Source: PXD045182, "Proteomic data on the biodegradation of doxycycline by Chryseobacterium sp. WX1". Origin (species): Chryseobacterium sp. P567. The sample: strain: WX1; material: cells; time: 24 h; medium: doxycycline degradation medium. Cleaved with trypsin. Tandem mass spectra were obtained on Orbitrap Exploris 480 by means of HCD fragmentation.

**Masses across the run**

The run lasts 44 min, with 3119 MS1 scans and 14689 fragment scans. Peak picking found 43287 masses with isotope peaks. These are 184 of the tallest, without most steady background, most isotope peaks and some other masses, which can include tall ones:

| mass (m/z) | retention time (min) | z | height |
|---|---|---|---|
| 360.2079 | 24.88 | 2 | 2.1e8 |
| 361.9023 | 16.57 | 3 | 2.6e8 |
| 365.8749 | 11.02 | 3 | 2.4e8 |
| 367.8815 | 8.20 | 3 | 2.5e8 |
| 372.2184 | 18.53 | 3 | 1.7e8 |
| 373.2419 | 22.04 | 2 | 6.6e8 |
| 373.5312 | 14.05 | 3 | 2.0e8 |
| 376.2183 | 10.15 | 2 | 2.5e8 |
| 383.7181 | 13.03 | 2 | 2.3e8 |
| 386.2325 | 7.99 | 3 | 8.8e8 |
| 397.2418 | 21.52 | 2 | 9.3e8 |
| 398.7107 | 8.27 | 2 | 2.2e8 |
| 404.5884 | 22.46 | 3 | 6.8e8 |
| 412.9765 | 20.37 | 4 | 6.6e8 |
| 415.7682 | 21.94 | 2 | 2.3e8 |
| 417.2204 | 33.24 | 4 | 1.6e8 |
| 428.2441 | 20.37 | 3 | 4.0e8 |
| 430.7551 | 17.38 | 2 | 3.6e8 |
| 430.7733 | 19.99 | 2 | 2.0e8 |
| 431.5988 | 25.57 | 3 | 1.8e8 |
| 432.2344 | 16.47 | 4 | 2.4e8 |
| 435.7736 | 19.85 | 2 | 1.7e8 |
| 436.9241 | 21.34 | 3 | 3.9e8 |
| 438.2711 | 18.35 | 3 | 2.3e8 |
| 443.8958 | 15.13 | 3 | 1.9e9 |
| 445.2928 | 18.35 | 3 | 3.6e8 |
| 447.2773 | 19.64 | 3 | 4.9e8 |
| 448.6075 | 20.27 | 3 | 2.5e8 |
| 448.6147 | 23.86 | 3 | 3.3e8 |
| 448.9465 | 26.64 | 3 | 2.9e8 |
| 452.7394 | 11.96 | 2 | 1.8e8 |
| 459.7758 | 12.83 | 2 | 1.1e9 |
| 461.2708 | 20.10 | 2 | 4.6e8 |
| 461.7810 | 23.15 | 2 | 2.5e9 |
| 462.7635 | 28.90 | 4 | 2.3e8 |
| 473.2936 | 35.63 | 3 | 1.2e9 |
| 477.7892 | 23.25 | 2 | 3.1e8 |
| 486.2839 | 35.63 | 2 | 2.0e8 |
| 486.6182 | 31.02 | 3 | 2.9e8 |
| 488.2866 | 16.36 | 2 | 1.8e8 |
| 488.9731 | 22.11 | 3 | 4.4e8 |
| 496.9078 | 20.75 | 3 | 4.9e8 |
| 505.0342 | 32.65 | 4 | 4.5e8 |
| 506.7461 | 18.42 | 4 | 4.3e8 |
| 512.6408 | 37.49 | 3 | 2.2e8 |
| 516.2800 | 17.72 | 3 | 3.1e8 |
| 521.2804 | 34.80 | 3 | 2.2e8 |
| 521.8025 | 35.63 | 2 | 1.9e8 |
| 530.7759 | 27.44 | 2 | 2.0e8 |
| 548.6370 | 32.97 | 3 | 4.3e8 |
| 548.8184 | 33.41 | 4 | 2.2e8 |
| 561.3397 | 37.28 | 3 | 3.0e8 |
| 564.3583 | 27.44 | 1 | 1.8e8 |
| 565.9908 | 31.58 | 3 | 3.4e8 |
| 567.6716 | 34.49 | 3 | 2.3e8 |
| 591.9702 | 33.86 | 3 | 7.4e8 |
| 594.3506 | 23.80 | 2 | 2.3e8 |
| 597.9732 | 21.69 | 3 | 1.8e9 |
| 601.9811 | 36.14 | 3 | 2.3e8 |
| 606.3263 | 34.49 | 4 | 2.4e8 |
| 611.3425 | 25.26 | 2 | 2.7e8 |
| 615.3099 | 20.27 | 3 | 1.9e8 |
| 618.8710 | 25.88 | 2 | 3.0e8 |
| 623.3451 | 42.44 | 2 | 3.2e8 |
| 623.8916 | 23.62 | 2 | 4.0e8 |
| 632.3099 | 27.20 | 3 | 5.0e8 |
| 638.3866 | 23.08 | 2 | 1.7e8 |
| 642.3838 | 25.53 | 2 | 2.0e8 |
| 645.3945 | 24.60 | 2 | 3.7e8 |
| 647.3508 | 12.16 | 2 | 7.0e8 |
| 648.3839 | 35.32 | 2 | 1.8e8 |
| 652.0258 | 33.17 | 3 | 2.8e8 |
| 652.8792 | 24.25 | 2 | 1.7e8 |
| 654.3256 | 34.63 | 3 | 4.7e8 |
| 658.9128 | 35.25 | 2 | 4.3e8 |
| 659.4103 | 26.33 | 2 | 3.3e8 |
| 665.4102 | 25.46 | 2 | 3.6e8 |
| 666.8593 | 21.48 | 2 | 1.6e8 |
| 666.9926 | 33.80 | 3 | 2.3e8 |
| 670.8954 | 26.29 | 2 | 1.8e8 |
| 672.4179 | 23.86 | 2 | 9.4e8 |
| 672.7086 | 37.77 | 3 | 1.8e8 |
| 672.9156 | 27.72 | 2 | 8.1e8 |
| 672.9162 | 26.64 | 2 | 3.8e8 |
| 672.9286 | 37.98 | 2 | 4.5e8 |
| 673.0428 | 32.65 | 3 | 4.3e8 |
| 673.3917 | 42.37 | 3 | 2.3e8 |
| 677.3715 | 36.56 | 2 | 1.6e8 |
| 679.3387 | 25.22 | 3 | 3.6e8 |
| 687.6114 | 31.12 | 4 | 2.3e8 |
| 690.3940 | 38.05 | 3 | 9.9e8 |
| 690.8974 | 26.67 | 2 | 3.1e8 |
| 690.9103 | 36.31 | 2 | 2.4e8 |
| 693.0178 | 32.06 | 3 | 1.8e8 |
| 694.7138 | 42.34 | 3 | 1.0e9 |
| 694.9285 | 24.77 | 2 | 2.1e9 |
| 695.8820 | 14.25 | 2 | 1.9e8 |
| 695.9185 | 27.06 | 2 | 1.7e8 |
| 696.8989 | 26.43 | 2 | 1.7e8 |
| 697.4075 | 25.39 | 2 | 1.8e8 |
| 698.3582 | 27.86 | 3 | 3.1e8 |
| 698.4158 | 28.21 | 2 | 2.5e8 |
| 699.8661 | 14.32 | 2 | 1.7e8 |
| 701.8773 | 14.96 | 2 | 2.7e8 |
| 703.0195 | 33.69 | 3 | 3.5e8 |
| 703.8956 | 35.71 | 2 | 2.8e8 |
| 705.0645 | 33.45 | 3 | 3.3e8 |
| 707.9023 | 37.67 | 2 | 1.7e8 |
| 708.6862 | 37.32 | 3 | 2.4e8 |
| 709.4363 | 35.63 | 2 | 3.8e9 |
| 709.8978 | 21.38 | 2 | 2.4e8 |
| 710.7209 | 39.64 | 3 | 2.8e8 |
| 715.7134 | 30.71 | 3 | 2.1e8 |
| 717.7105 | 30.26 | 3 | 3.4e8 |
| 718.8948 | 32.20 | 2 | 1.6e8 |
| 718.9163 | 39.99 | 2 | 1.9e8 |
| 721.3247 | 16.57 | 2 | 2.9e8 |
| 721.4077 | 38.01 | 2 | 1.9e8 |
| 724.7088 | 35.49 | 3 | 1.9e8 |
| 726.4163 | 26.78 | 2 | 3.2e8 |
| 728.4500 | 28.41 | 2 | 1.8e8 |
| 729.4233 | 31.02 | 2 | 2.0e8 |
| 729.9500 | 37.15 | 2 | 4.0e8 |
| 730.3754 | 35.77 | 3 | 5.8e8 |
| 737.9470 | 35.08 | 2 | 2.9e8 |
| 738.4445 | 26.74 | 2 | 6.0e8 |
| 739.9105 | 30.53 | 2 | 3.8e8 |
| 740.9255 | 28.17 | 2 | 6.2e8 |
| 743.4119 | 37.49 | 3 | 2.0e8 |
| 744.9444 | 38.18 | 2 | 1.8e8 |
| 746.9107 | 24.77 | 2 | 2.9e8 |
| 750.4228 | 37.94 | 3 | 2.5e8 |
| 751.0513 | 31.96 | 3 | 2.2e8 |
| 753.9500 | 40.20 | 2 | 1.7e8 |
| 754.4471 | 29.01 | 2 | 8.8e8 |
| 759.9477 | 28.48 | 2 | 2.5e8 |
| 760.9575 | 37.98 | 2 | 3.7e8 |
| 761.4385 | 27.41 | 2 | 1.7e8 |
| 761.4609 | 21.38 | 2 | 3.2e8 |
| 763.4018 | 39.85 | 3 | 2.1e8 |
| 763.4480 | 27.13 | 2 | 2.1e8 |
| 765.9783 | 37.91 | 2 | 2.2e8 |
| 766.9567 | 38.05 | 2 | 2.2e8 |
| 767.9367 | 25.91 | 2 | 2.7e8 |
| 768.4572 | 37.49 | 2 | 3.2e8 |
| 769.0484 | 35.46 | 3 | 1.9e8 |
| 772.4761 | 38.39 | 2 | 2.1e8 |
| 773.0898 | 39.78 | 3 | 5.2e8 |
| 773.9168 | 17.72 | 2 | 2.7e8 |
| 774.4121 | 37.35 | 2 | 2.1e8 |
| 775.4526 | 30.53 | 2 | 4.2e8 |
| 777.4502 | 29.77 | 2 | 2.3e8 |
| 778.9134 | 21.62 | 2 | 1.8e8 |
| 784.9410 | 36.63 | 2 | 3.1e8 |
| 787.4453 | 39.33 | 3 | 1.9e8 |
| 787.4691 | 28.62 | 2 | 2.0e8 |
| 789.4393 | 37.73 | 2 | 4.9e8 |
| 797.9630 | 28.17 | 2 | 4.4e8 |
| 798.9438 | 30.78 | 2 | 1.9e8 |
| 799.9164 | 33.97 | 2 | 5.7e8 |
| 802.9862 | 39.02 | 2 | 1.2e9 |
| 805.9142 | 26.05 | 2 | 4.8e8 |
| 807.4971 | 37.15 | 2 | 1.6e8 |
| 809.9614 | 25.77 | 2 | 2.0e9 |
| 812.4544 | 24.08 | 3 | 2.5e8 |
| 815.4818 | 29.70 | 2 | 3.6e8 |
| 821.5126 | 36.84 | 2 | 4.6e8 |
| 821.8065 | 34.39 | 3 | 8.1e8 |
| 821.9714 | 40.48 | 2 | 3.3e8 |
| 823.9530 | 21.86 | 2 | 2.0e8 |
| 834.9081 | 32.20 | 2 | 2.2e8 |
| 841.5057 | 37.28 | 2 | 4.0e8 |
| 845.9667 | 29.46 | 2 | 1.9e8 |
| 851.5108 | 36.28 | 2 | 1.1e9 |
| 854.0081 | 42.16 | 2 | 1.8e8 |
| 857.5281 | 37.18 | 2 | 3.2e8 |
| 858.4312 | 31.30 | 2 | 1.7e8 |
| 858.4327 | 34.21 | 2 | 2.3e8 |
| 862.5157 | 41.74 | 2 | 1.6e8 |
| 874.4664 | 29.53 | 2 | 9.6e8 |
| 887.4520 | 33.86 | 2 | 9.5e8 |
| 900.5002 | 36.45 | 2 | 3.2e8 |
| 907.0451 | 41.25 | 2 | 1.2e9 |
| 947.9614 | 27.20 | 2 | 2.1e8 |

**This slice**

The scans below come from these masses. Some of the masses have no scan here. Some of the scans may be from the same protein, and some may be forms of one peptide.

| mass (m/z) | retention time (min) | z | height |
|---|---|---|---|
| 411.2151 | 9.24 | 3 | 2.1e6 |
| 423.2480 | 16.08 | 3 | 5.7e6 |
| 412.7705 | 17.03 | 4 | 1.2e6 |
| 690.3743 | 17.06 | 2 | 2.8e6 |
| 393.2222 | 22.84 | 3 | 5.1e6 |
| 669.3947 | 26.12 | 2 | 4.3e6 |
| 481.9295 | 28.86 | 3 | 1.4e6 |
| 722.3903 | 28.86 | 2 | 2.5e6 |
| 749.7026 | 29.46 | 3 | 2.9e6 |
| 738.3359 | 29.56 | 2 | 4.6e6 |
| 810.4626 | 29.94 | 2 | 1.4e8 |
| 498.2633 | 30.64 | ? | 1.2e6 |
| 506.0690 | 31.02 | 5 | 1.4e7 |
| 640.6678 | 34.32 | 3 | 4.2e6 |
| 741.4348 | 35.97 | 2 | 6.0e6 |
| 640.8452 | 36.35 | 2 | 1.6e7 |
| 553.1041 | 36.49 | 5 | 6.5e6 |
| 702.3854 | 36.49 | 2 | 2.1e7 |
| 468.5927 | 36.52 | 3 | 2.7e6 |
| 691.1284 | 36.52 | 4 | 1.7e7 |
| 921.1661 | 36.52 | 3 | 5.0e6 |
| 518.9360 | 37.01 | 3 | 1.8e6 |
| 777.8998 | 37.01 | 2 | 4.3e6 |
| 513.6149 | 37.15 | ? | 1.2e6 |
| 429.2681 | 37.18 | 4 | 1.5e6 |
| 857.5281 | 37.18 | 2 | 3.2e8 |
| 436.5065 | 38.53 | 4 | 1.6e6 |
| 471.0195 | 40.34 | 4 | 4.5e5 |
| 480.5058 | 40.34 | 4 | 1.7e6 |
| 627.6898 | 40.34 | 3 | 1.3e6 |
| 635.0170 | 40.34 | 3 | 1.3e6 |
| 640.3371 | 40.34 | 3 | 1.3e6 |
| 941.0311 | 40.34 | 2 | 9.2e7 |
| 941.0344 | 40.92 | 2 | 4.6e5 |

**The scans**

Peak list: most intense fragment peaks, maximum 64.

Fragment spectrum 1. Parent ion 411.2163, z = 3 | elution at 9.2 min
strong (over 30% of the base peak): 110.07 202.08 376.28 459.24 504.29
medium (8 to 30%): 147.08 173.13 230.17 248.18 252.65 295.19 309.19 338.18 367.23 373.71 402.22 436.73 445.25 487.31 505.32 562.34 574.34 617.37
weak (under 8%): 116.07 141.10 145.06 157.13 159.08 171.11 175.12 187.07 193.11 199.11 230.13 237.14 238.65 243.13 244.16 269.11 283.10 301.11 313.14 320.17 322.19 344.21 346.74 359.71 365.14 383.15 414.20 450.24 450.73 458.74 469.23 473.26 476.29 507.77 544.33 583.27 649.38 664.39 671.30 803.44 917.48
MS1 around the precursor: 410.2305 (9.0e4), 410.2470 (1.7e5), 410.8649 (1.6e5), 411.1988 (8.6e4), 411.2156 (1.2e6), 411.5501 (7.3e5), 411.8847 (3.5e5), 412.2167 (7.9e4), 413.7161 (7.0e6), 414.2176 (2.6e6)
Peak annotations:
- 110.07: imm. H
- 147.08: y2+
- 159.08: EG-CO internal
- 187.07: EG internal
- 230.17: cleaved tag
- 243.13: IE internal
- 252.65: b2++
- 283.10: EGN-H2O internal
- 301.11: EGN internal
- 309.19: b3++
- 367.23: b1+
- 373.71: b4++
- 402.22: b5++
- 414.20: IEGN internal
- 450.24: b6-H2O++
- 450.73: b6-NH3++
- 459.24: b6++
- 476.29: a2+
- 504.29: b2+
- 507.77: b7++
- 617.37: b3+
- 803.44: b5+
- 917.48: b6+
Assignment: [+229.1629]-HHIEGNPAGA
Assignment confidence: near certain, 99%
Source protein: BrxA/BrxB family bacilliredoxin (EG352_14525, A0A1Z3W628, Chryseobacterium indologenes)

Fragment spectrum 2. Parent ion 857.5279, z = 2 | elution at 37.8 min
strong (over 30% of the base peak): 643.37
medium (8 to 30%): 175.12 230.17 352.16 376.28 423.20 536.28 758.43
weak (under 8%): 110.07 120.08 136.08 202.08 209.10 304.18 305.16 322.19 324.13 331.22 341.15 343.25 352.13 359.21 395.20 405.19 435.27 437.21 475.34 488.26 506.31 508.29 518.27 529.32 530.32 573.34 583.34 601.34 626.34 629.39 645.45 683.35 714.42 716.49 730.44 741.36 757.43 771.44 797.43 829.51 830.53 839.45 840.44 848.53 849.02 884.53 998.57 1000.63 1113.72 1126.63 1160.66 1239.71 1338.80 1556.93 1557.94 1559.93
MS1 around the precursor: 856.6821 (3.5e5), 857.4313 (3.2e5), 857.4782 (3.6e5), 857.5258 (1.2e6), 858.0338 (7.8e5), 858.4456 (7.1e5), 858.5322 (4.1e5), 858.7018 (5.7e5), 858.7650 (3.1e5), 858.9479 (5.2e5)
Peak annotations:
- 230.17: cleaved tag
- 331.22: a1+
- 359.21: b1+
- 376.28: y1+
- 475.34: y2+
- 488.26: b2+
- 573.34: a3+
- 601.34: b3+
- 645.45: y4+
- 714.42: b4+
- 716.49: y5+
- 771.44: b5+
- 830.53: y6+
- 848.53: precursor-H2O++
- 849.02: precursor-NH3++
- 884.53: b6+
- 998.57: b7+
- 1000.63: y8+
- 1113.72: y9+
- 1126.63: b9+
- 1239.71: b10+
Assignment: [+229.1629]-EELIGINAGIVK[+229.1629]
Assignment confidence: near certain, 99%
Source protein: Malate dehydrogenase (EU348_04575, A0A411DJG6, Chryseobacterium indologenes)

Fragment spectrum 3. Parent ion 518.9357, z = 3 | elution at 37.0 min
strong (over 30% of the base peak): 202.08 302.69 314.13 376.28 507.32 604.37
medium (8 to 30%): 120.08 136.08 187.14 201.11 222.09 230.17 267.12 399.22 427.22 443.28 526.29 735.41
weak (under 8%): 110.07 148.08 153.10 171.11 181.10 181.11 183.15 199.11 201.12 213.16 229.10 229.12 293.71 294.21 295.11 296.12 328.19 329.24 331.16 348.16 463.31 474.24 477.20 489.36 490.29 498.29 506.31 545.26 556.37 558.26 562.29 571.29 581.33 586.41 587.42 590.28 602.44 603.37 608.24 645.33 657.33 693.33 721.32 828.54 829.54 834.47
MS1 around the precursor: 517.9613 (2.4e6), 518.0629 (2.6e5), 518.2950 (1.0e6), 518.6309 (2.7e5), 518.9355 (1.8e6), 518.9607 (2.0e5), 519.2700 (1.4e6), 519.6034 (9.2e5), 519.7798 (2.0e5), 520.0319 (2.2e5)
Peak annotations:
- 136.08: imm. Y
- 171.11: PT-CO internal
- 181.10: PT-H2O internal
- 199.11: PT internal
- 201.11: MP-CO internal
- 201.12: DL-CO internal
- 213.16: LV internal
- 229.10: MP internal
- 229.12: DL internal
- 230.17: cleaved tag
- 267.12: a2+
- 295.11: b2+
- 296.12: PTD-H2O internal
- 302.69: y3++
- 314.13: PTD internal
- 328.19: DLV internal
- 376.28: y1+
- 427.22: PTDL internal
- 477.20: YPTD internal
- 490.29: y2-NH3+
- 507.32: y2+
- 526.29: PTDLV internal
- 604.37: y3+
- 608.24: b5+
- 657.33: PTDLVM internal
- 693.33: a6+
- 721.32: b6+
- 735.41: y4+
- 834.47: y5+
Assignment: MYPTDLVMPMK[+229.1629]
Assignment confidence: near certain, 99%
Source protein: BrxA/BrxB family bacilliredoxin (EG352_14525, A0A1Z3W628, Chryseobacterium indologenes)

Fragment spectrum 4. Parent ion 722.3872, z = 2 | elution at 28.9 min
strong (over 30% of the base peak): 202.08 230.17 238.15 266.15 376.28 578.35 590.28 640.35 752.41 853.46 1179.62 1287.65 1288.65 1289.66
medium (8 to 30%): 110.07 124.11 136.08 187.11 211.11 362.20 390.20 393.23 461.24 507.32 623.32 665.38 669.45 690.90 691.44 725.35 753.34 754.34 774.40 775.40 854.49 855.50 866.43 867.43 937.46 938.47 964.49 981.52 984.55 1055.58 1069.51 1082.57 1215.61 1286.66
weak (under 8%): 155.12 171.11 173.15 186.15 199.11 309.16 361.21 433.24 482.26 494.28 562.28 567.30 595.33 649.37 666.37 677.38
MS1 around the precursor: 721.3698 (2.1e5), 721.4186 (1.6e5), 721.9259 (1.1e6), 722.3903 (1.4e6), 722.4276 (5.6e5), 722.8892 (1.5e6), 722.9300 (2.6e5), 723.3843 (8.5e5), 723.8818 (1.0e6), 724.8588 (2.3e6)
Peak annotations:
- 136.08: imm. Y
- 230.17: cleaved tag
- 362.20: a1+
- 376.28: y1+
- 390.20: b1+
- 433.24: a2+
- 461.24: b2+
- 507.32: y2+
- 562.28: a3+
- 578.35: y3+
- 590.28: b3+
- 691.44: y4+
- 725.35: a4+
- 753.34: b4+
- 854.49: y5+
- 866.43: b5+
- 937.46: b6+
Assignment: [+229.1629]-C[+57.0215]AEYIAMK[+229.1629]
Assignment confidence: near certain, 99%
Source protein: Malate dehydrogenase (EU348_04575, A0A411DJG6, Chryseobacterium indologenes)

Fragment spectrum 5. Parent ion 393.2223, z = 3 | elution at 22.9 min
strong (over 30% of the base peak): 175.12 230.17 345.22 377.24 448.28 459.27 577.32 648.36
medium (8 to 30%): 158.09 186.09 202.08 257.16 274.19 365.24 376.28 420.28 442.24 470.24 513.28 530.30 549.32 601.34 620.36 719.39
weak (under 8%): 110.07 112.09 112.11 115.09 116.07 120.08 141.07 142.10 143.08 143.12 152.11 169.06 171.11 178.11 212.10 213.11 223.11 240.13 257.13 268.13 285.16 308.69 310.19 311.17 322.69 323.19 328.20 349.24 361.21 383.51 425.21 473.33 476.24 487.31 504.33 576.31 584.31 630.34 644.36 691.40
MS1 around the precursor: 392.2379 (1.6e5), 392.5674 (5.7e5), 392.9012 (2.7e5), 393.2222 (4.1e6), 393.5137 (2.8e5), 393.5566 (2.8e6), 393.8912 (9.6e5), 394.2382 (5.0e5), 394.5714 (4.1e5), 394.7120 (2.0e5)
Peak annotations:
- 112.09: imm. R-NH3
- 115.09: AA-CO internal
- 120.08: imm. F
- 143.08: AA internal
- 143.12: AV-CO internal
- 158.09: y1-NH3+
- 171.11: AV internal
- 175.12: y1+
- 186.09: AN internal
- 230.17: cleaved tag
- 257.13: AAN internal
- 257.16: y2-NH3+
- 274.19: y2+
- 285.16: NAV internal
- 328.20: y3-NH3+
- 345.22: y3+
- 349.24: a1+
- 377.24: b1+
- 420.28: a2+
- 442.24: y4-NH3+
- 448.28: b2+
- 459.27: y4+
- 513.28: y5-NH3+
- 530.30: y5+
- 549.32: a3+
- 577.32: b3+
- 584.31: y6-NH3+
- 601.34: y6+
- 620.36: a4+
- 630.34: b4-H2O+
- 648.36: b4+
- 691.40: a5+
- 719.39: b5+
Assignment: [+229.1629]-FAEAANAVR
Assignment confidence: near certain, 99%
Source protein: Malate dehydrogenase (EU348_04575, A0A411DJG6, Chryseobacterium indologenes)

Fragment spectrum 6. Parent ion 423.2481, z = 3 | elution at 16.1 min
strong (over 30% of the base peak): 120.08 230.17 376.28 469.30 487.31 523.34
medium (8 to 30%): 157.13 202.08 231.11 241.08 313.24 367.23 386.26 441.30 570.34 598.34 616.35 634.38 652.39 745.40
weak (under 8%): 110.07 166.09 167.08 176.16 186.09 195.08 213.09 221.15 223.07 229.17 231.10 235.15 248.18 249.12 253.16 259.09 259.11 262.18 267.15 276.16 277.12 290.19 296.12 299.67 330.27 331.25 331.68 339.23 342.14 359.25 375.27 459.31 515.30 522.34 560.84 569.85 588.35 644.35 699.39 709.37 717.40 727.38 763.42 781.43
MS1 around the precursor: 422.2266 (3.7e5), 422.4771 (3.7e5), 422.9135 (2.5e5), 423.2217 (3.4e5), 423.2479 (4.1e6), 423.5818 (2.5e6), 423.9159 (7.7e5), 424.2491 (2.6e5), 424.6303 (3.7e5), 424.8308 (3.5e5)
Peak annotations:
- 120.08: imm. F
- 230.17: cleaved tag
- 249.12: EF-CO internal
- 259.11: EF-H2O internal
- 277.12: EF internal
- 359.25: y1-NH3+
- 376.28: y1+
- 459.31: a3+
- 469.30: b3-H2O+
- 487.31: b3+
- 588.35: a4+
- 598.34: b4-H2O+
- 616.35: b4+
- 634.38: y3-H2O+
- 652.39: y3+
- 763.42: b5+
- 781.43: y4+
Assignment: [+229.1629]-GISEFEK[+229.1629]
Assignment confidence: very likely, 85%
Could also be: another sequence or form (long shot, 15%)
Source protein: Leucine-rich repeat (LRR) protein (SAMN05421785_11661, A0A1N7QT27, Chryseobacterium gambrini)

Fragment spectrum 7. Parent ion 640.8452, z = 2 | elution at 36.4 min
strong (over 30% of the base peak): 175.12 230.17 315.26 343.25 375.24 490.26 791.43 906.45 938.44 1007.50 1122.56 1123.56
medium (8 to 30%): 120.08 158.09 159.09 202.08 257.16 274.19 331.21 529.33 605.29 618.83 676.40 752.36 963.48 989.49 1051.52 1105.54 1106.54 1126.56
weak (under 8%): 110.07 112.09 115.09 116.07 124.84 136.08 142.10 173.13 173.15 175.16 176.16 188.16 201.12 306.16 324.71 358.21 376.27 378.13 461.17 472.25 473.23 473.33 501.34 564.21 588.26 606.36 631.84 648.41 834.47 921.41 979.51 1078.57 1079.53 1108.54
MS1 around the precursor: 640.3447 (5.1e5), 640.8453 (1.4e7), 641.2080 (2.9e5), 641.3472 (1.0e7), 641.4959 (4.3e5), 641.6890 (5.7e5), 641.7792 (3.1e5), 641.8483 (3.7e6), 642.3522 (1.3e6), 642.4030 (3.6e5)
Peak annotations:
- 112.09: imm. R-NH3
- 120.08: imm. F
- 158.09: y1-NH3+
- 159.09: imm. W
- 173.13: TV-CO internal
- 175.12: y1+
- 201.12: TV internal
- 230.17: cleaved tag
- 257.16: y2-NH3+
- 274.19: y2+
- 315.26: a1+
- 343.25: b1+
- 358.21: y3-NH3+
- 375.24: y3+
- 378.13: FDD internal
- 472.25: y4-H2O+
- 473.23: y4-NH3+
- 490.26: y4+
- 501.34: a2+
- 529.33: b2+
- 564.21: WFDD internal
- 588.26: y5-NH3+
- 605.29: y5+
- 631.84: precursor-H2O++
- 648.41: a3+
- 676.40: b3+
- 752.36: y6+
- 791.43: b4+
- 906.45: b5+
- 921.41: y7-NH3+
- 938.44: y7+
- 979.51: a6+
- 989.49: b6-H2O+
- 1007.50: b6+
Assignment: [+229.1629]-IWFDDTVR
Assignment confidence: near certain, 99%
Source protein: DNA gyrase/topoisomerase IV subunit A (EU348_10420, A0A411DMK3, Chryseobacterium indologenes)

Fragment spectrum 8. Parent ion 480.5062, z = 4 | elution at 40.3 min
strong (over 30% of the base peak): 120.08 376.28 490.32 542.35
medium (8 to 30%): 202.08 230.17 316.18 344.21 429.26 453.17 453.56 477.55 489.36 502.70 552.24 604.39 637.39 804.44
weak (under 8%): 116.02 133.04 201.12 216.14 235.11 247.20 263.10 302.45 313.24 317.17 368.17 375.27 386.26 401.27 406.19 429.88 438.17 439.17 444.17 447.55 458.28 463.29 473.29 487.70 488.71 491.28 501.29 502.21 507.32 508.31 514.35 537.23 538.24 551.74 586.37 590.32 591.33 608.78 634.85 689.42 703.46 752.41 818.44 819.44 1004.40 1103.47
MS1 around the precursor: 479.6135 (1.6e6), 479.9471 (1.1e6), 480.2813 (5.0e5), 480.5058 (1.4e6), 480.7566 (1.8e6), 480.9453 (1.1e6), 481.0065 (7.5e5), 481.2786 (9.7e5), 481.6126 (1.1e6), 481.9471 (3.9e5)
Peak annotations:
- 120.08: imm. F
- 133.04: imm. C(cam)
- 230.17: cleaved tag
- 344.21: b1+
- 376.28: y1+
- 463.29: a2+
- 489.36: y2+
- 491.28: b2+
- 586.37: y3-H2O+
- 604.39: y3+
- 634.85: y9++
- 703.46: y4+
- 1004.40: b6+
- 1103.47: b7+
Assignment: [+229.1629]-NFC[+57.0215]SEVVLVDIK[+229.1629] with a calcium ion in place of two protons (+37.947 Da); the site is not settled
Assignment confidence: very likely, 90%
Source protein: Malate dehydrogenase (EU348_04575, A0A411DJG6, Chryseobacterium indologenes)

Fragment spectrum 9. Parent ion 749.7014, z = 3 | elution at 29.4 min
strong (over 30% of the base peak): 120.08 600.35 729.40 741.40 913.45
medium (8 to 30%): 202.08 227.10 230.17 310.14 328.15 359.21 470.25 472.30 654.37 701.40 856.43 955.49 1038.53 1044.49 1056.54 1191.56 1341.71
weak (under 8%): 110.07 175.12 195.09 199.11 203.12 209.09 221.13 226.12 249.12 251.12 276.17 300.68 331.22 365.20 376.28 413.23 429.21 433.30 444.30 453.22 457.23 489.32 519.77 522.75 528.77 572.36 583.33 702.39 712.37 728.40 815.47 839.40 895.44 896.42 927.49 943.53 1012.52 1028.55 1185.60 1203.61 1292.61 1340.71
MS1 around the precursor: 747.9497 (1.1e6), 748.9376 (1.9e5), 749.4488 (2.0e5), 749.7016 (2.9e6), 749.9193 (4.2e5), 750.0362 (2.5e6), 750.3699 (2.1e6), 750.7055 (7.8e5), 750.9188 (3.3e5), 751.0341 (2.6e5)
Peak annotations:
- 110.07: imm. H
- 120.08: imm. F
- 175.12: y1+
- 195.09: GH internal
- 199.11: EP-CO internal
- 209.09: EP-H2O internal
- 221.13: TF-CO internal
- 227.10: EP internal
- 230.17: cleaved tag
- 249.12: TF internal
- 276.17: y2+
- 310.14: PET-H2O internal
- 328.15: PET internal
- 331.22: a1+
- 359.21: b1+
- 413.23: y3+
- 444.30: a2+
- 453.22: y4-NH3+
- 457.23: y9++
- 470.25: y4+
- 472.30: b2+
- 522.75: y10++
- 572.36: a3+
- 583.33: y5+
- 600.35: b3+
- 654.37: y6+
- 701.40: a4+
- 712.37: b4-NH3+
- 729.40: b4+
- 741.40: y7+
- 839.40: y8-NH3+
- 856.43: y8+
- 895.44: y9-H2O+
- 896.42: y9-NH3+
- 913.45: y9+
- 927.49: a6+
- 955.49: b6+
- 1028.55: a7+
- 1038.53: b7-H2O+
- 1044.49: y10+
- 1056.54: b7+
- 1185.60: b8-H2O+
- 1191.56: y11+
- 1203.61: b8+
- 1292.61: y12+
Assignment: [+229.1629]-EIQEPETFMGN[+0.9840]SAIGHTR
Assignment confidence: near certain, 99%
Source protein: a variant or close relative of Amidophosphoribosyltransferase (purF, A0A411DMR0, Chryseobacterium indologenes)

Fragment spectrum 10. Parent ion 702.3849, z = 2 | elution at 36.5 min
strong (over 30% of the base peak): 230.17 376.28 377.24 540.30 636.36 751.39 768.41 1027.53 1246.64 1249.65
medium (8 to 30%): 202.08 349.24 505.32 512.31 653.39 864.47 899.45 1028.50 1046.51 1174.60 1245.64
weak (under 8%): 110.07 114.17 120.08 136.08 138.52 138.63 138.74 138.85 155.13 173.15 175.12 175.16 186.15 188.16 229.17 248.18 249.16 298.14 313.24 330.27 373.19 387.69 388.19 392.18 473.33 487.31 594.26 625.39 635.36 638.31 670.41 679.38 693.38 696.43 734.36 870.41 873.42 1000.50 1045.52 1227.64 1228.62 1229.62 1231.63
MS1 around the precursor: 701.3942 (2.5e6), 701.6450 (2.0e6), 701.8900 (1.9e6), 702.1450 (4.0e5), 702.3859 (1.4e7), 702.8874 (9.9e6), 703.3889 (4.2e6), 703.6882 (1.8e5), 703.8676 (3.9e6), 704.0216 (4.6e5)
Peak annotations:
- 120.08: imm. F
- 136.08: imm. Y
- 230.17: cleaved tag
- 349.24: a1+
- 376.28: y1+
- 377.24: b1+
- 392.18: YID internal
- 487.31: y2-H2O+
- 505.32: y2+
- 512.31: a2+
- 540.30: b2+
- 625.39: a3+
- 636.36: y3+
- 653.39: b3+
- 693.38: precursor-H2O++
- 734.36: y4-NH3+
- 751.39: y4+
- 768.41: b4+
- 864.47: y5+
- 899.45: b5+
- 1000.50: a6+
- 1027.53: y6+
- 1028.50: b6+
Assignment: [+229.1629]-FYIDMEK[+229.1629]
Assignment confidence: near certain, 99%
Source protein: Ketoacyl-ACP synthase III (EG352_16545, A0AAD1DVX0, Chryseobacterium indologenes)

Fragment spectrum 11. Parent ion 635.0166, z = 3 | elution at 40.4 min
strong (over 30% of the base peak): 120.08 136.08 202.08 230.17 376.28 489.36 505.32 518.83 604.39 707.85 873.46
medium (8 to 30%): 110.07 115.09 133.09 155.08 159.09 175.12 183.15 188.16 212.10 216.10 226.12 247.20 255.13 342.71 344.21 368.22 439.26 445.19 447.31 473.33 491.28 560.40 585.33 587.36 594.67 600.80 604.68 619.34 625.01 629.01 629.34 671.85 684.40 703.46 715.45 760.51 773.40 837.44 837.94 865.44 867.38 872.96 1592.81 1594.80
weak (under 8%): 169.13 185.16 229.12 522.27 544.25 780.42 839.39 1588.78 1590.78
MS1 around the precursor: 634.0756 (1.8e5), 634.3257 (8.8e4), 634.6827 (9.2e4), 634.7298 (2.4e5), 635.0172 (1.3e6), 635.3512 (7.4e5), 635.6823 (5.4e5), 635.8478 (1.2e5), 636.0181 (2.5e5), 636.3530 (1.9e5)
Peak annotations: nothing assigned
Assignment: unknown

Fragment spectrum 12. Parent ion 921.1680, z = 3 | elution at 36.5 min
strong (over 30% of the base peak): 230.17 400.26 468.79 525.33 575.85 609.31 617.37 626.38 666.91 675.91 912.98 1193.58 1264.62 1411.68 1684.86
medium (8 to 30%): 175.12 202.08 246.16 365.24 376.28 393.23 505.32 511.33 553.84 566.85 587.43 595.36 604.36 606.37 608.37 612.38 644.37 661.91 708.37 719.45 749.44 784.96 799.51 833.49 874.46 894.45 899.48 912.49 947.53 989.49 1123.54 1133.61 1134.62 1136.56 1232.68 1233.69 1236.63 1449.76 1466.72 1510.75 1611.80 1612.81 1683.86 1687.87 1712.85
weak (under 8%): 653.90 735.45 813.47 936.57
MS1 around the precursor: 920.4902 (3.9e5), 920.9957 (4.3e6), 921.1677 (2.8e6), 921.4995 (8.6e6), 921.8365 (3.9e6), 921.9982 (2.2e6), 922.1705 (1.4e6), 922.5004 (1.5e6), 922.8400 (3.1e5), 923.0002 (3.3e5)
Peak annotations:
- 175.12: y1+
- 230.17: cleaved tag
- 246.16: y2+
- 400.26: b3++
- 468.79: b4++
- 525.33: b5++
- 566.85: b6-H2O++
- 575.85: b6++
- 587.43: b1+
- 617.37: b7-H2O++
- 626.38: b7++
- 644.37: y6+
- 666.91: b8-H2O++
- 675.91: b8++
- 749.44: b9++
- 784.96: b10++
- 799.51: b3+
- 813.47: b11++
- 874.46: y8+
- 936.57: b4+
- 989.49: y9+
- 1136.56: y10+
- 1193.58: y11+
- 1264.62: y12+
- 1411.68: y13+
- 1510.75: y14+
- 1611.80: y15+
- 1612.81: y15+ M+1
- 1712.85: y16+
Assignment: [+229.1629]-K[+229.1629]PDHLTTVFAGFDTEAVVEAR
Assignment confidence: near certain, 99%
Source protein: BrxA/BrxB family bacilliredoxin (EG352_14525, A0A1Z3W628, Chryseobacterium indologenes)

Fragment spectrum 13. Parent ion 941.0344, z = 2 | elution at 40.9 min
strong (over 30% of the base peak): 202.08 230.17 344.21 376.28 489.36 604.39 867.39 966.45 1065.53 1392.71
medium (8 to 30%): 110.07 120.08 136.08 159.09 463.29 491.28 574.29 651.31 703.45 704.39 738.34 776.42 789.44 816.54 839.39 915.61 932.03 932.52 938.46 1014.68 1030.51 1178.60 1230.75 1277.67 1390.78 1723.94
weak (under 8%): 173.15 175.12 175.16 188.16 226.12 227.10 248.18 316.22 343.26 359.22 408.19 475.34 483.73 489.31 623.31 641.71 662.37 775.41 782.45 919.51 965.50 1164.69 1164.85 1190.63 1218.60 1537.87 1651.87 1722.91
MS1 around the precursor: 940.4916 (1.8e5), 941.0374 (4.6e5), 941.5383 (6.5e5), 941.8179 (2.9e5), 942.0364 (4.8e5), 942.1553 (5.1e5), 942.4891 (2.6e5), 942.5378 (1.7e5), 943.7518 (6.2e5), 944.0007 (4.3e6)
Relative to scan 8, the neutral mass is about 37.94 Da lighter. Shared peaks include that scan's b1+, b2+, y1+, y2+, y3+ and y4+. Moved by the same mass: that scan's b6+ to 966.45, b7+ to 1065.53.
Peak annotations:
- 120.08: imm. F
- 230.17: cleaved tag
- 316.22: a1+
- 344.21: b1+
- 376.28: y1+
- 463.29: a2+
- 489.36: y2+
- 491.28: b2+
- 604.39: y3+
- 623.31: a3+
- 651.31: b3+
- 703.45: y4+
- 738.34: b4+
- 816.54: y5+
- 839.39: a5+
- 867.39: b5+
- 915.61: y6+
- 932.03: precursor-H2O++
- 932.52: precursor-NH3++
- 938.46: a6+
- 966.45: b6+
- 1014.68: y7+
- 1065.53: b7+
- 1178.60: b8+
- 1230.75: y9+
- 1277.67: b9+
- 1390.78: y10+
- 1392.71: b10+
Assignment: [+229.1629]-NFC[+57.0215]SEVVLVDIK[+229.1629]
Assignment confidence: near certain, 99%
Source protein: Malate dehydrogenase (EU348_04575, A0A411DJG6, Chryseobacterium indologenes)

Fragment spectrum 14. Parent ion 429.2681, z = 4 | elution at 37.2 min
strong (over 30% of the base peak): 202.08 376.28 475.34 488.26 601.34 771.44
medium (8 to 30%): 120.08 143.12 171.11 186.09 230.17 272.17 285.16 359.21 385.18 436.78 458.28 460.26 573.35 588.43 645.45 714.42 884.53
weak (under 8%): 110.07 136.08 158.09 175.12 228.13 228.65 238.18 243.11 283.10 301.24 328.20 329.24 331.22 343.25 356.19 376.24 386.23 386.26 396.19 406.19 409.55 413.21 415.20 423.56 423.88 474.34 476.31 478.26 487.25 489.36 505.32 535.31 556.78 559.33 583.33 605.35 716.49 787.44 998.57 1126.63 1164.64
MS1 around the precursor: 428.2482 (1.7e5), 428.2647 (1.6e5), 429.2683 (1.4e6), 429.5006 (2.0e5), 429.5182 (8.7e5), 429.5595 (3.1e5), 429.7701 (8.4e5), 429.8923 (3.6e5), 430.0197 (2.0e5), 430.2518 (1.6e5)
Same neutral mass as scan 2, in a different charge state. Recurring here: that scan's b5+, b6+, b7+, b9+, y1+, y2+, y4+ and y5+.
Peak annotations:
- 143.12: IG-CO internal
- 158.09: NA-CO internal
- 171.11: IG internal
- 186.09: NA internal
- 228.13: IN internal
- 230.17: cleaved tag
- 238.18: y2++
- 243.11: NAG internal
- 285.16: GIN internal
- 331.22: a1+
- 356.19: GINA internal
- 359.21: b1+
- 376.28: y1+
- 460.26: a2+
- 475.34: y2+
- 488.26: b2+
- 573.35: a3+
- 583.33: b3-H2O+
- 588.43: y3+
- 601.34: b3+
- 645.45: y4+
- 714.42: b4+
- 716.49: y5+
- 771.44: b5+
- 884.53: b6+
- 998.57: b7+
- 1126.63: b9+
Assignment: [+229.1629]-EELIGINAGIVK[+229.1629]
Assignment confidence: near certain, 99%
Source protein: Malate dehydrogenase (EU348_04575, A0A411DJG6, Chryseobacterium indologenes)

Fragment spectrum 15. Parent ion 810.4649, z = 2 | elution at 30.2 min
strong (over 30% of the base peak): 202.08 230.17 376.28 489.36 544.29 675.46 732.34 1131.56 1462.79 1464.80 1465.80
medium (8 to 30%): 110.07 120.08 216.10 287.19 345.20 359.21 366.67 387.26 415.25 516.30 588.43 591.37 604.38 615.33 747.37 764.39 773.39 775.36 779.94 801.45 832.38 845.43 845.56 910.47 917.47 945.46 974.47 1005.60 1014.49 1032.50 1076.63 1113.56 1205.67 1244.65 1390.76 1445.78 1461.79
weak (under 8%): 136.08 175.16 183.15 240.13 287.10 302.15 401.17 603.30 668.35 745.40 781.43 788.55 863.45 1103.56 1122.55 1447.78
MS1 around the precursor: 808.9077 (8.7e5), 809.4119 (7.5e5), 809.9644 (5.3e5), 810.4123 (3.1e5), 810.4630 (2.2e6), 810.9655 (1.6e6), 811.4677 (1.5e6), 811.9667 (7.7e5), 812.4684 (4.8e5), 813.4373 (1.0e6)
Peak annotations:
- 230.17: cleaved tag
- 287.19: b1+
- 376.28: y1+
- 387.26: a2+
- 415.25: b2+
- 489.36: y2+
- 516.30: a3+
- 544.29: b3+
- 588.43: y3+
- 615.33: b4+
- 675.46: y4+
- 747.37: a5+
- 775.36: b5+
- 788.55: y5+
- 801.45: precursor-H2O++
- 832.38: b6+
- 845.56: y6+
- 917.47: a7+
- 945.46: b7+
- 1005.60: y7+
- 1014.49: b8-H2O+
- 1032.50: b8+
- 1076.63: y8+
- 1113.56: b9-H2O+
- 1131.56: b9+
- 1205.67: y9+
- 1244.65: b10+
Assignment: [+229.1629]-GQEAC[+57.0215]GISVLK[+229.1629]
Assignment confidence: near certain, 99%
Source protein: Amidophosphoribosyltransferase (purF, A0A411DMR0, Chryseobacterium indologenes)

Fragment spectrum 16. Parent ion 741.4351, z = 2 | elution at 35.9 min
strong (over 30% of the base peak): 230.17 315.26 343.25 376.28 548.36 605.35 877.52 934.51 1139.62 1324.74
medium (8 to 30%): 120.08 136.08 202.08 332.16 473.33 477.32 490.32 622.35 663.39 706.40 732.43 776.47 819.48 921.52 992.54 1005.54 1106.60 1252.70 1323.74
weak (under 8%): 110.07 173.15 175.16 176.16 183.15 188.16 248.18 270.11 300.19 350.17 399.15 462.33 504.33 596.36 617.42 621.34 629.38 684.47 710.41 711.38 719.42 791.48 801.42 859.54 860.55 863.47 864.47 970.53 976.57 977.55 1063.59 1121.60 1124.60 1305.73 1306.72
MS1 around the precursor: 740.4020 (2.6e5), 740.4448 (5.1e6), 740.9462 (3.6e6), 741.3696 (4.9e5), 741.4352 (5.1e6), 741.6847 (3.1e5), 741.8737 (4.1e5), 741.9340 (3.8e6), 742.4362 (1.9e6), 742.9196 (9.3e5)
Peak annotations:
- 120.08: imm. F
- 230.17: cleaved tag
- 315.26: a1+
- 343.25: b1+
- 376.28: y1+
- 462.33: a2+
- 477.32: y2+
- 490.32: b2+
- 548.36: y3+
- 605.35: b3+
- 663.39: y4+
- 706.40: b4+
- 732.43: precursor-H2O++
- 776.47: y5+
- 791.48: a5+
- 819.48: b5+
- 877.52: y6+
- 934.51: b6+
- 977.55: a7+
- 992.54: y7+
- 1005.54: b7+
- 1106.60: b8+
- 1121.60: y8-H2O+
- 1139.62: y8+
Assignment: [+229.1629]-IFDTIDATK[+229.1629]
Assignment confidence: near certain, 99%
Source protein: DNA gyrase/topoisomerase IV subunit A (EU348_10420, A0A411DMK3, Chryseobacterium indologenes)

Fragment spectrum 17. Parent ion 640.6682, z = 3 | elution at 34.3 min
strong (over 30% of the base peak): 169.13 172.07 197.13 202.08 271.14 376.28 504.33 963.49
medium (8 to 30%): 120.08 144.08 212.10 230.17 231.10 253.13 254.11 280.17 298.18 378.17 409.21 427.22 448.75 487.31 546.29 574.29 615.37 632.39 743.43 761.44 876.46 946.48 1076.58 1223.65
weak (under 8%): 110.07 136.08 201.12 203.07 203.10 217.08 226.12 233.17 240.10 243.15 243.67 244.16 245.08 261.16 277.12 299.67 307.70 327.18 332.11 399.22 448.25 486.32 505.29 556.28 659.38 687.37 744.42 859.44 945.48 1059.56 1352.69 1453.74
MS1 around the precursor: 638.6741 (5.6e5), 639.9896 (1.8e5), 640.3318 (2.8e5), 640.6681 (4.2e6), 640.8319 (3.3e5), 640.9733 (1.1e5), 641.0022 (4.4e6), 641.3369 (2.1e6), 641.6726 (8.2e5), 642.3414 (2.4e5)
Peak annotations:
- 120.08: imm. F
- 144.08: a2+
- 169.13: VP-CO internal
- 172.07: b2+
- 197.13: VP internal
- 201.12: VT internal
- 203.07: SD internal
- 203.10: TE-CO internal
- 217.08: DE-CO internal
- 230.17: cleaved tag
- 231.10: TE internal
- 233.17: FL-CO internal
- 243.15: a3+
- 244.16: y2-NH3++
- 245.08: DE internal
- 253.13: b3-H2O+
- 254.11: b3-NH3+
- 261.16: FL internal
- 271.14: b3+
- 277.12: EF internal
- 280.17: PVT-H2O internal
- 298.18: PVT internal
- 332.11: SDE internal
- 376.28: y1+
- 378.17: TEF internal
- 427.22: PVTE internal
- 486.32: y2-H2O+
- 487.31: y2-NH3+
- 504.33: y2+
- 574.29: PVTEF internal
- 615.37: y3-NH3+
- 632.39: y3+
- 687.37: PVTEFL internal
- 743.43: y4-H2O+
- 761.44: y4+
- 859.44: y5-NH3+
- 876.46: y5+
- 945.48: y6-H2O+
- 946.48: y6-NH3+
- 963.49: y6+
- 1059.56: y7-NH3+
- 1076.58: y7+
- 1223.65: y8+
- 1352.69: y9+
- 1453.74: y10+
Assignment: NGVPVTEFLSDEQQK[+229.1629]
Assignment confidence: near certain, 99%
Source protein: Malate dehydrogenase (EU348_04575, A0A411DJG6, Chryseobacterium indologenes)

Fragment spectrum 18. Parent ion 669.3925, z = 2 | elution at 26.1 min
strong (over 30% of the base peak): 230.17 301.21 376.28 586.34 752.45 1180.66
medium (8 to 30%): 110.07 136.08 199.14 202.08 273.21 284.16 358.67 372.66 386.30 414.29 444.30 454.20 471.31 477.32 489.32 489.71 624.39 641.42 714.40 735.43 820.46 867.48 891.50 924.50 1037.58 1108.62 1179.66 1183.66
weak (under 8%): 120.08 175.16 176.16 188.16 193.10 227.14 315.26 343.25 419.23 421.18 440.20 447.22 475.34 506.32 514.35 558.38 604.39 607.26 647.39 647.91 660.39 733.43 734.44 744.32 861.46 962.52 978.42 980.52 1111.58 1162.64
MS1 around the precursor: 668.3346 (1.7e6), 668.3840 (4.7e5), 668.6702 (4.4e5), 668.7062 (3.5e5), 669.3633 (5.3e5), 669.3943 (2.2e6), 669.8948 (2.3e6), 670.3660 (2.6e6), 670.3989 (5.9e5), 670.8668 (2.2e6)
Peak annotations:
- 120.08: imm. F
- 230.17: cleaved tag
- 273.21: a1+
- 301.21: b1+
- 376.28: y1+
- 386.30: a2+
- 414.29: b2+
- 471.31: b3+
- 477.32: y2+
- 586.34: b4+
- 624.39: y3+
- 660.39: precursor-H2O++
- 714.40: b5+
- 734.44: y4-H2O+
- 735.43: y4-NH3+
- 752.45: y4+
- 861.46: b6+
- 867.48: y5+
- 924.50: y6+
- 962.52: b7+
- 1037.58: y7+
Assignment: [+229.1629]-AIGN[+0.9840]QFTK[+229.1629]
Assignment confidence: near certain, 99%
Source protein: DNA gyrase/topoisomerase IV subunit A (EU348_10420, A0A411DMK3, Chryseobacterium indologenes)

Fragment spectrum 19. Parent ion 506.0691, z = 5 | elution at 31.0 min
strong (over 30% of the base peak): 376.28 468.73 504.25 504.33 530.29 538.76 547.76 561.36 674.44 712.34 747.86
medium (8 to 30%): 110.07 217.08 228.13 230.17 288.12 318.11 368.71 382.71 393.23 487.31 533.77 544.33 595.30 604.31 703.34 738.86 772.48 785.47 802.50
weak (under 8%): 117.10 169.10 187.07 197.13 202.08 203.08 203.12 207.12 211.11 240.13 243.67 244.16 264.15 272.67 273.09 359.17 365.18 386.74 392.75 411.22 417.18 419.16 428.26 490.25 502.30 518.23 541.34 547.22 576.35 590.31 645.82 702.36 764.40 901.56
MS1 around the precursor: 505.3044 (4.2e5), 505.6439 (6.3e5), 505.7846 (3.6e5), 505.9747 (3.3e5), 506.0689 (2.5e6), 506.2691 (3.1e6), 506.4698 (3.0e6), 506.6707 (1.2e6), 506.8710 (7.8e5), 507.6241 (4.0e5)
Peak annotations:
- 110.07: imm. H
- 187.07: DA internal
- 203.08: AM internal
- 217.08: TD internal
- 228.13: VQ internal
- 230.17: cleaved tag
- 244.16: y2-NH3++
- 272.67: y3-NH3++
- 288.12: TDA internal
- 318.11: DAM internal
- 359.17: MVQ internal
- 376.28: y1+
- 382.71: b4++
- 393.23: b1+
- 411.22: b5++
- 417.18: DAMV internal
- 419.16: TDAM internal
- 468.73: b6++
- 487.31: y2-NH3+
- 502.30: a2+
- 504.25: b7++
- 504.33: y2+
- 530.29: b2+
- 538.76: b8-H2O++
- 544.33: y3-NH3+
- 547.76: b8++
- 561.36: y3+
- 595.30: b9-H2O++
- 604.31: b9++
- 645.82: b10-H2O++
- 674.44: y4+
- 703.34: b11-H2O++
- 712.34: b11++
- 738.86: b12-H2O++
- 747.86: b12++
- 764.40: b4+
- 785.47: y5-NH3+
- 802.50: y5+
- 901.56: y6+
Assignment: [+229.1629]-YHPHGDASITDAMVQIGQK[+229.1629]
Assignment confidence: near certain, 99%
Source protein: DNA gyrase/topoisomerase IV subunit A (EU348_10420, A0A411DMK3, Chryseobacterium indologenes)

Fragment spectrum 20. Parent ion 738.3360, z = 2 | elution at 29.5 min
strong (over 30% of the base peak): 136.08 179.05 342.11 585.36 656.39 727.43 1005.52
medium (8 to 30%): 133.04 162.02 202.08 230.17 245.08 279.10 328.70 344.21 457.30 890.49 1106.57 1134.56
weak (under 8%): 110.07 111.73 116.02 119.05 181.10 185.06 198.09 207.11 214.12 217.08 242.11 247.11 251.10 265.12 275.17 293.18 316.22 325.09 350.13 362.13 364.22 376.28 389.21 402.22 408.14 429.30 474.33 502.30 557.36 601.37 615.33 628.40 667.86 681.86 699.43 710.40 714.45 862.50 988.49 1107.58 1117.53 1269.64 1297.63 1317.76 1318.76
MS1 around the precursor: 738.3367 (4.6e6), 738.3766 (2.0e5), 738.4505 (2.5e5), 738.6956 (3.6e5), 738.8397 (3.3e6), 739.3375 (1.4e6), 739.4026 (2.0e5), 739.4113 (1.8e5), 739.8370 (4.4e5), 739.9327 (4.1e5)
Peak annotations:
- 133.04: imm. C(cam)
- 136.08: imm. Y
- 179.05: y1+
- 217.08: DE-CO internal
- 230.17: cleaved tag
- 245.08: DE internal
- 251.10: YD-CO internal
- 279.10: YD internal
- 316.22: a1+
- 342.11: y2+
- 344.21: b1+
- 350.13: AYD internal
- 408.14: YDE internal
- 429.30: a2+
- 457.30: b2+
- 557.36: a3+
- 585.36: b3+
- 628.40: a4+
- 656.39: b4+
- 699.43: a5+
- 710.40: b5-NH3+
- 727.43: b5+
- 862.50: a6+
- 890.49: b6+
- 988.49: b7-NH3+
- 1005.52: b7+
- 1106.57: a8+
- 1117.53: b8-NH3+
- 1134.56: b8+
- 1269.64: a9+
- 1297.63: b9+
Assignment: [+229.1629]-NLQAAYDEYC[+57.0215]
Assignment confidence: near certain, 99%
Source protein: BrxA/BrxB family bacilliredoxin (EG352_14525, A0A1Z3W628, Chryseobacterium indologenes)

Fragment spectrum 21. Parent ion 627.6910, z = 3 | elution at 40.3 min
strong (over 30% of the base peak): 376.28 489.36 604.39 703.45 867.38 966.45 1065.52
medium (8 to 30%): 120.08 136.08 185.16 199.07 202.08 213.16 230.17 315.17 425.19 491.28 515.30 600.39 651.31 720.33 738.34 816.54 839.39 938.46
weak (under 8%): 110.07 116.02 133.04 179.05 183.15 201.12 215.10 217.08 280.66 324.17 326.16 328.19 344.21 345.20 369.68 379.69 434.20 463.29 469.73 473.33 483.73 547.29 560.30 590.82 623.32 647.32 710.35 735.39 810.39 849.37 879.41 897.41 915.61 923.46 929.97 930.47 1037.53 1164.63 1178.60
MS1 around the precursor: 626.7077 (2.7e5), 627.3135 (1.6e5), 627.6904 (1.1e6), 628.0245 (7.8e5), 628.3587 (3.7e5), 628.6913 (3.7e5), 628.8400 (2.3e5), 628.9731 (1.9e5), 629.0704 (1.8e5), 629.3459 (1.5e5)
The same neutral mass as scan 13, in a different charge state. Shared peaks include that scan's b7+, b8+, y1+, y2+, y3+, y4+, y5+ and y6+.
Peak annotations:
- 120.08: imm. F
- 133.04: imm. C(cam)
- 185.16: VL-CO internal
- 199.07: SE-H2O internal
- 213.16: VL internal
- 215.10: VD internal
- 217.08: SE internal
- 230.17: cleaved tag
- 328.19: EVV internal
- 344.21: b1+
- 376.28: y1+
- 463.29: a2+
- 489.36: y2+
- 491.28: b2+
- 604.39: y3+
- 623.32: a3+
- 651.31: b3+
- 703.45: y4+
- 710.35: a4+
- 720.33: b4-H2O+
- 738.34: b4+
- 816.54: y5+
- 839.39: a5+
- 849.37: b5-H2O+
- 867.38: b5+
- 915.61: y6+
- 938.46: a6+
- 966.45: b6+
- 1037.53: a7+
- 1065.52: b7+
- 1178.60: b8+
Assignment: [+229.1629]-NFC[+57.0215]SEVVLVDIK[+229.1629]
Assignment confidence: near certain, 99%
Source protein: Malate dehydrogenase (EU348_04575, A0A411DJG6, Chryseobacterium indologenes)

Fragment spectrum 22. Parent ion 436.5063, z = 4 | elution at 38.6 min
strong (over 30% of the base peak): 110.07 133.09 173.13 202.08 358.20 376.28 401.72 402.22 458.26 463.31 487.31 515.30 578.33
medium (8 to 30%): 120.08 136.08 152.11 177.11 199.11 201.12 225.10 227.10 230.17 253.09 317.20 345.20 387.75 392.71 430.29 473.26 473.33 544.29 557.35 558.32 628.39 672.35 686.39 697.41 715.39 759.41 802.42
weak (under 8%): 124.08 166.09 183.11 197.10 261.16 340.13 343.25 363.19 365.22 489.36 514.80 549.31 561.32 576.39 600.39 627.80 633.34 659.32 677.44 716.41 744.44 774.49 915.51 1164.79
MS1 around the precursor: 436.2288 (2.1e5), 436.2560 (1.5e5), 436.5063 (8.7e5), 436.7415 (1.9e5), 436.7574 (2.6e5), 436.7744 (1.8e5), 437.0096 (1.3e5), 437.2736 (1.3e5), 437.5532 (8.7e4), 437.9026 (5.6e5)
Peak annotations:
- 110.07: imm. H
- 173.13: IS-CO internal
- 183.11: IS-H2O internal
- 197.10: SH-CO internal
- 201.12: IS internal
- 225.10: SH internal
- 230.17: cleaved tag
- 253.09: HD internal
- 317.20: a1+
- 340.13: SHD internal
- 345.20: b1+
- 358.20: y4++
- 376.28: y1+
- 392.71: y5-H2O++
- 401.72: y5++
- 402.22: b2+
- 458.26: y6++
- 463.31: y2+
- 487.31: a3+
- 514.80: y7++
- 515.30: b3+
- 549.31: y8-H2O++
- 558.32: y8++
- 578.33: y3+
- 600.39: a4+
- 628.39: b4+
- 697.41: b5-H2O+
- 715.39: y4+
- 802.42: y5+
- 915.51: y6+
Assignment: [+229.1629]-N[+0.9840]GLISILSHDSK[+229.1629]
Assignment confidence: near certain, 99%
Source protein: histidine kinase (AOB46_01780, A0A0N0ZZU7, Chryseobacterium indologenes)

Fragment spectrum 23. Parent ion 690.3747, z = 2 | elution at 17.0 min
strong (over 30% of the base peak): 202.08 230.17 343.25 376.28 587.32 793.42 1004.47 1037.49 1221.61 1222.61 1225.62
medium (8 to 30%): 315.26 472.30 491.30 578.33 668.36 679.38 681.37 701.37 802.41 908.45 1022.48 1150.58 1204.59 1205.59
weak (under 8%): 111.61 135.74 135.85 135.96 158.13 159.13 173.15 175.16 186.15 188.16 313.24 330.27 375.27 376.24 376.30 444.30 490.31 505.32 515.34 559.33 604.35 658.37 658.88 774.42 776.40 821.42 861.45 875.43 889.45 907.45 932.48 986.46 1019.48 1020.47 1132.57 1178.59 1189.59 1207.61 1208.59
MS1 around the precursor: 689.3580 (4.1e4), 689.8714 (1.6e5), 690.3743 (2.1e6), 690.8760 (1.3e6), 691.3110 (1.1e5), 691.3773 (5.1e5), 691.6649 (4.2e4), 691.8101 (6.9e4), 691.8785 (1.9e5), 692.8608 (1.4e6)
Peak annotations:
- 230.17: cleaved tag
- 315.26: a1+
- 343.25: b1+
- 376.28: y1+
- 444.30: a2+
- 472.30: b2+
- 491.30: y2+
- 559.33: a3+
- 578.33: y3+
- 587.32: b3+
- 679.38: y4+
- 681.37: precursor-H2O++
- 701.37: b4+
- 774.42: a5+
- 776.40: y5-NH3+
- 793.42: y5+
- 802.41: b5+
- 861.45: a6+
- 889.45: b6+
- 908.45: y6+
- 986.46: b7-H2O+
- 1004.47: b7+
- 1019.48: y7-H2O+
- 1020.47: y7-NH3+
- 1037.49: y7+
Assignment: [+229.1629]-IEDNTSDK[+229.1629]
Assignment confidence: near certain, 99%
Source protein: DNA gyrase/topoisomerase IV subunit A (EU348_10420, A0A411DMK3, Chryseobacterium indologenes)

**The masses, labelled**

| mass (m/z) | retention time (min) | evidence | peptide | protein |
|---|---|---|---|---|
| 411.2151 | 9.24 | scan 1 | [+229.1629]-HHIEGNPAGA | BrxA/BrxB family bacilliredoxin (A0A1Z3W628) |
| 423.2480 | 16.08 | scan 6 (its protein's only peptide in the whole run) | [+229.1629]-GISEFEK[+229.1629] | Leucine-rich repeat (LRR) protein (A0A1N7QT27) (rests on one peptide) |
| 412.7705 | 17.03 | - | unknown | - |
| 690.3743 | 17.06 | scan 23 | [+229.1629]-IEDNTSDK[+229.1629] | DNA gyrase/topoisomerase IV subunit A (A0A411DMK3) |
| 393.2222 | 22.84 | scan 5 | [+229.1629]-FAEAANAVR | Malate dehydrogenase (A0A411DJG6) |
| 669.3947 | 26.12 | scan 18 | [+229.1629]-AIGN[+0.9840]QFTK[+229.1629] | DNA gyrase/topoisomerase IV subunit A (A0A411DMK3) |
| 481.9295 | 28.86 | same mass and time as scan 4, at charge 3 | [+229.1629]-C[+57.0215]AEYIAMK[+229.1629] | Malate dehydrogenase (A0A411DJG6) |
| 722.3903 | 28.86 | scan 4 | [+229.1629]-C[+57.0215]AEYIAMK[+229.1629] | Malate dehydrogenase (A0A411DJG6) |
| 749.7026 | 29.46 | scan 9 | [+229.1629]-EIQEPETFMGN[+0.9840]SAIGHTR | a variant or close relative of purF |
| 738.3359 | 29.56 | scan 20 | [+229.1629]-NLQAAYDEYC[+57.0215] | BrxA/BrxB family bacilliredoxin (A0A1Z3W628) |
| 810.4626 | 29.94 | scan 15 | [+229.1629]-GQEAC[+57.0215]GISVLK[+229.1629] | purF |
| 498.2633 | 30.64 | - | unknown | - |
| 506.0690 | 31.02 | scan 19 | [+229.1629]-YHPHGDASITDAMVQIGQK[+229.1629] | DNA gyrase/topoisomerase IV subunit A (A0A411DMK3) |
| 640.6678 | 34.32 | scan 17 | NGVPVTEFLSDEQQK[+229.1629] | Malate dehydrogenase (A0A411DJG6) |
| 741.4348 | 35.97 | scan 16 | [+229.1629]-IFDTIDATK[+229.1629] | DNA gyrase/topoisomerase IV subunit A (A0A411DMK3) |
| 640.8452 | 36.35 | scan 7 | [+229.1629]-IWFDDTVR | DNA gyrase/topoisomerase IV subunit A (A0A411DMK3) |
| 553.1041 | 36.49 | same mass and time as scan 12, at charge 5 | [+229.1629]-K[+229.1629]PDHLTTVFAGFDTEAVVEAR | BrxA/BrxB family bacilliredoxin (A0A1Z3W628) |
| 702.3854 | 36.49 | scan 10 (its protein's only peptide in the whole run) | [+229.1629]-FYIDMEK[+229.1629] | Ketoacyl-ACP synthase III (A0AAD1DVX0) (rests on one peptide) |
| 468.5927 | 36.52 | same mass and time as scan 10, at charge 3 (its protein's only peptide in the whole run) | [+229.1629]-FYIDMEK[+229.1629] | Ketoacyl-ACP synthase III (A0AAD1DVX0) (rests on one peptide) |
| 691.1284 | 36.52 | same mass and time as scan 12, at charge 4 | [+229.1629]-K[+229.1629]PDHLTTVFAGFDTEAVVEAR | BrxA/BrxB family bacilliredoxin (A0A1Z3W628) |
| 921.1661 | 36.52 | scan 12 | [+229.1629]-K[+229.1629]PDHLTTVFAGFDTEAVVEAR | BrxA/BrxB family bacilliredoxin (A0A1Z3W628) |
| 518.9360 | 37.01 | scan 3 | MYPTDLVMPMK[+229.1629] | BrxA/BrxB family bacilliredoxin (A0A1Z3W628) |
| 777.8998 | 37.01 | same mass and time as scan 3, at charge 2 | MYPTDLVMPMK[+229.1629] | BrxA/BrxB family bacilliredoxin (A0A1Z3W628) |
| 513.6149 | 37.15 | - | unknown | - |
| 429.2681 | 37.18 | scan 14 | [+229.1629]-EELIGINAGIVK[+229.1629] | Malate dehydrogenase (A0A411DJG6) |
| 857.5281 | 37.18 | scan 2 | [+229.1629]-EELIGINAGIVK[+229.1629] | Malate dehydrogenase (A0A411DJG6) |
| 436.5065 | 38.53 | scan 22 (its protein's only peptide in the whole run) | [+229.1629]-N[+0.9840]GLISILSHDSK[+229.1629] | histidine kinase (A0A0N0ZZU7) (rests on one peptide) |
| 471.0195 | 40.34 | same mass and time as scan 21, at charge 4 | [+229.1629]-NFC[+57.0215]SEVVLVDIK[+229.1629] | Malate dehydrogenase (A0A411DJG6) |
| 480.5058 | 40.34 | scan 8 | [+229.1629]-NFC[+57.0215]SEVVLVDIK[+229.1629] + a calcium ion in place of two protons (+37.947 Da) (site open) | Malate dehydrogenase (A0A411DJG6) |
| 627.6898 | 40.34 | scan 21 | [+229.1629]-NFC[+57.0215]SEVVLVDIK[+229.1629] | Malate dehydrogenase (A0A411DJG6) |
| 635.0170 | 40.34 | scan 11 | unknown | - |
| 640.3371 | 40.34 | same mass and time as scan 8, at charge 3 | [+229.1629]-NFC[+57.0215]SEVVLVDIK[+229.1629] with a calcium ion in place of two protons (+37.947 Da); the site is not settled | Malate dehydrogenase (A0A411DJG6) |
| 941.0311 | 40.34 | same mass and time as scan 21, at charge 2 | [+229.1629]-NFC[+57.0215]SEVVLVDIK[+229.1629] | Malate dehydrogenase (A0A411DJG6) |
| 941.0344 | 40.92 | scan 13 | [+229.1629]-NFC[+57.0215]SEVVLVDIK[+229.1629] | Malate dehydrogenase (A0A411DJG6) |

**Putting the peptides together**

- Scans 1, 3, 12 and 20: 4 peptides of BrxA/BrxB family bacilliredoxin (EG352_14525, A0A1Z3W628, Chryseobacterium indologenes). These scans cover residues 1-11, 66-86, 114-123 and 127-136 of its 136 residues.
- Scans 2, 4, 5, 8, 13, 14, 17 and 21: 5 peptides of Malate dehydrogenase (EU348_04575, A0A411DJG6, Chryseobacterium indologenes). These scans cover residues 15-34, 89-100, 190-204 and 292-300 of its 308 residues.
- Scans 7, 16, 18, 19 and 23: 5 peptides of DNA gyrase/topoisomerase IV subunit A (EU348_10420, A0A411DMK3, Chryseobacterium indologenes). These scans cover residues 76-94, 269-276, 471-479, 664-671 and 806-813 of its 863 residues.
- Scans 9 and 15: 2 peptides of Amidophosphoribosyltransferase (purF, A0A411DMR0, Chryseobacterium indologenes) or of its close relatives.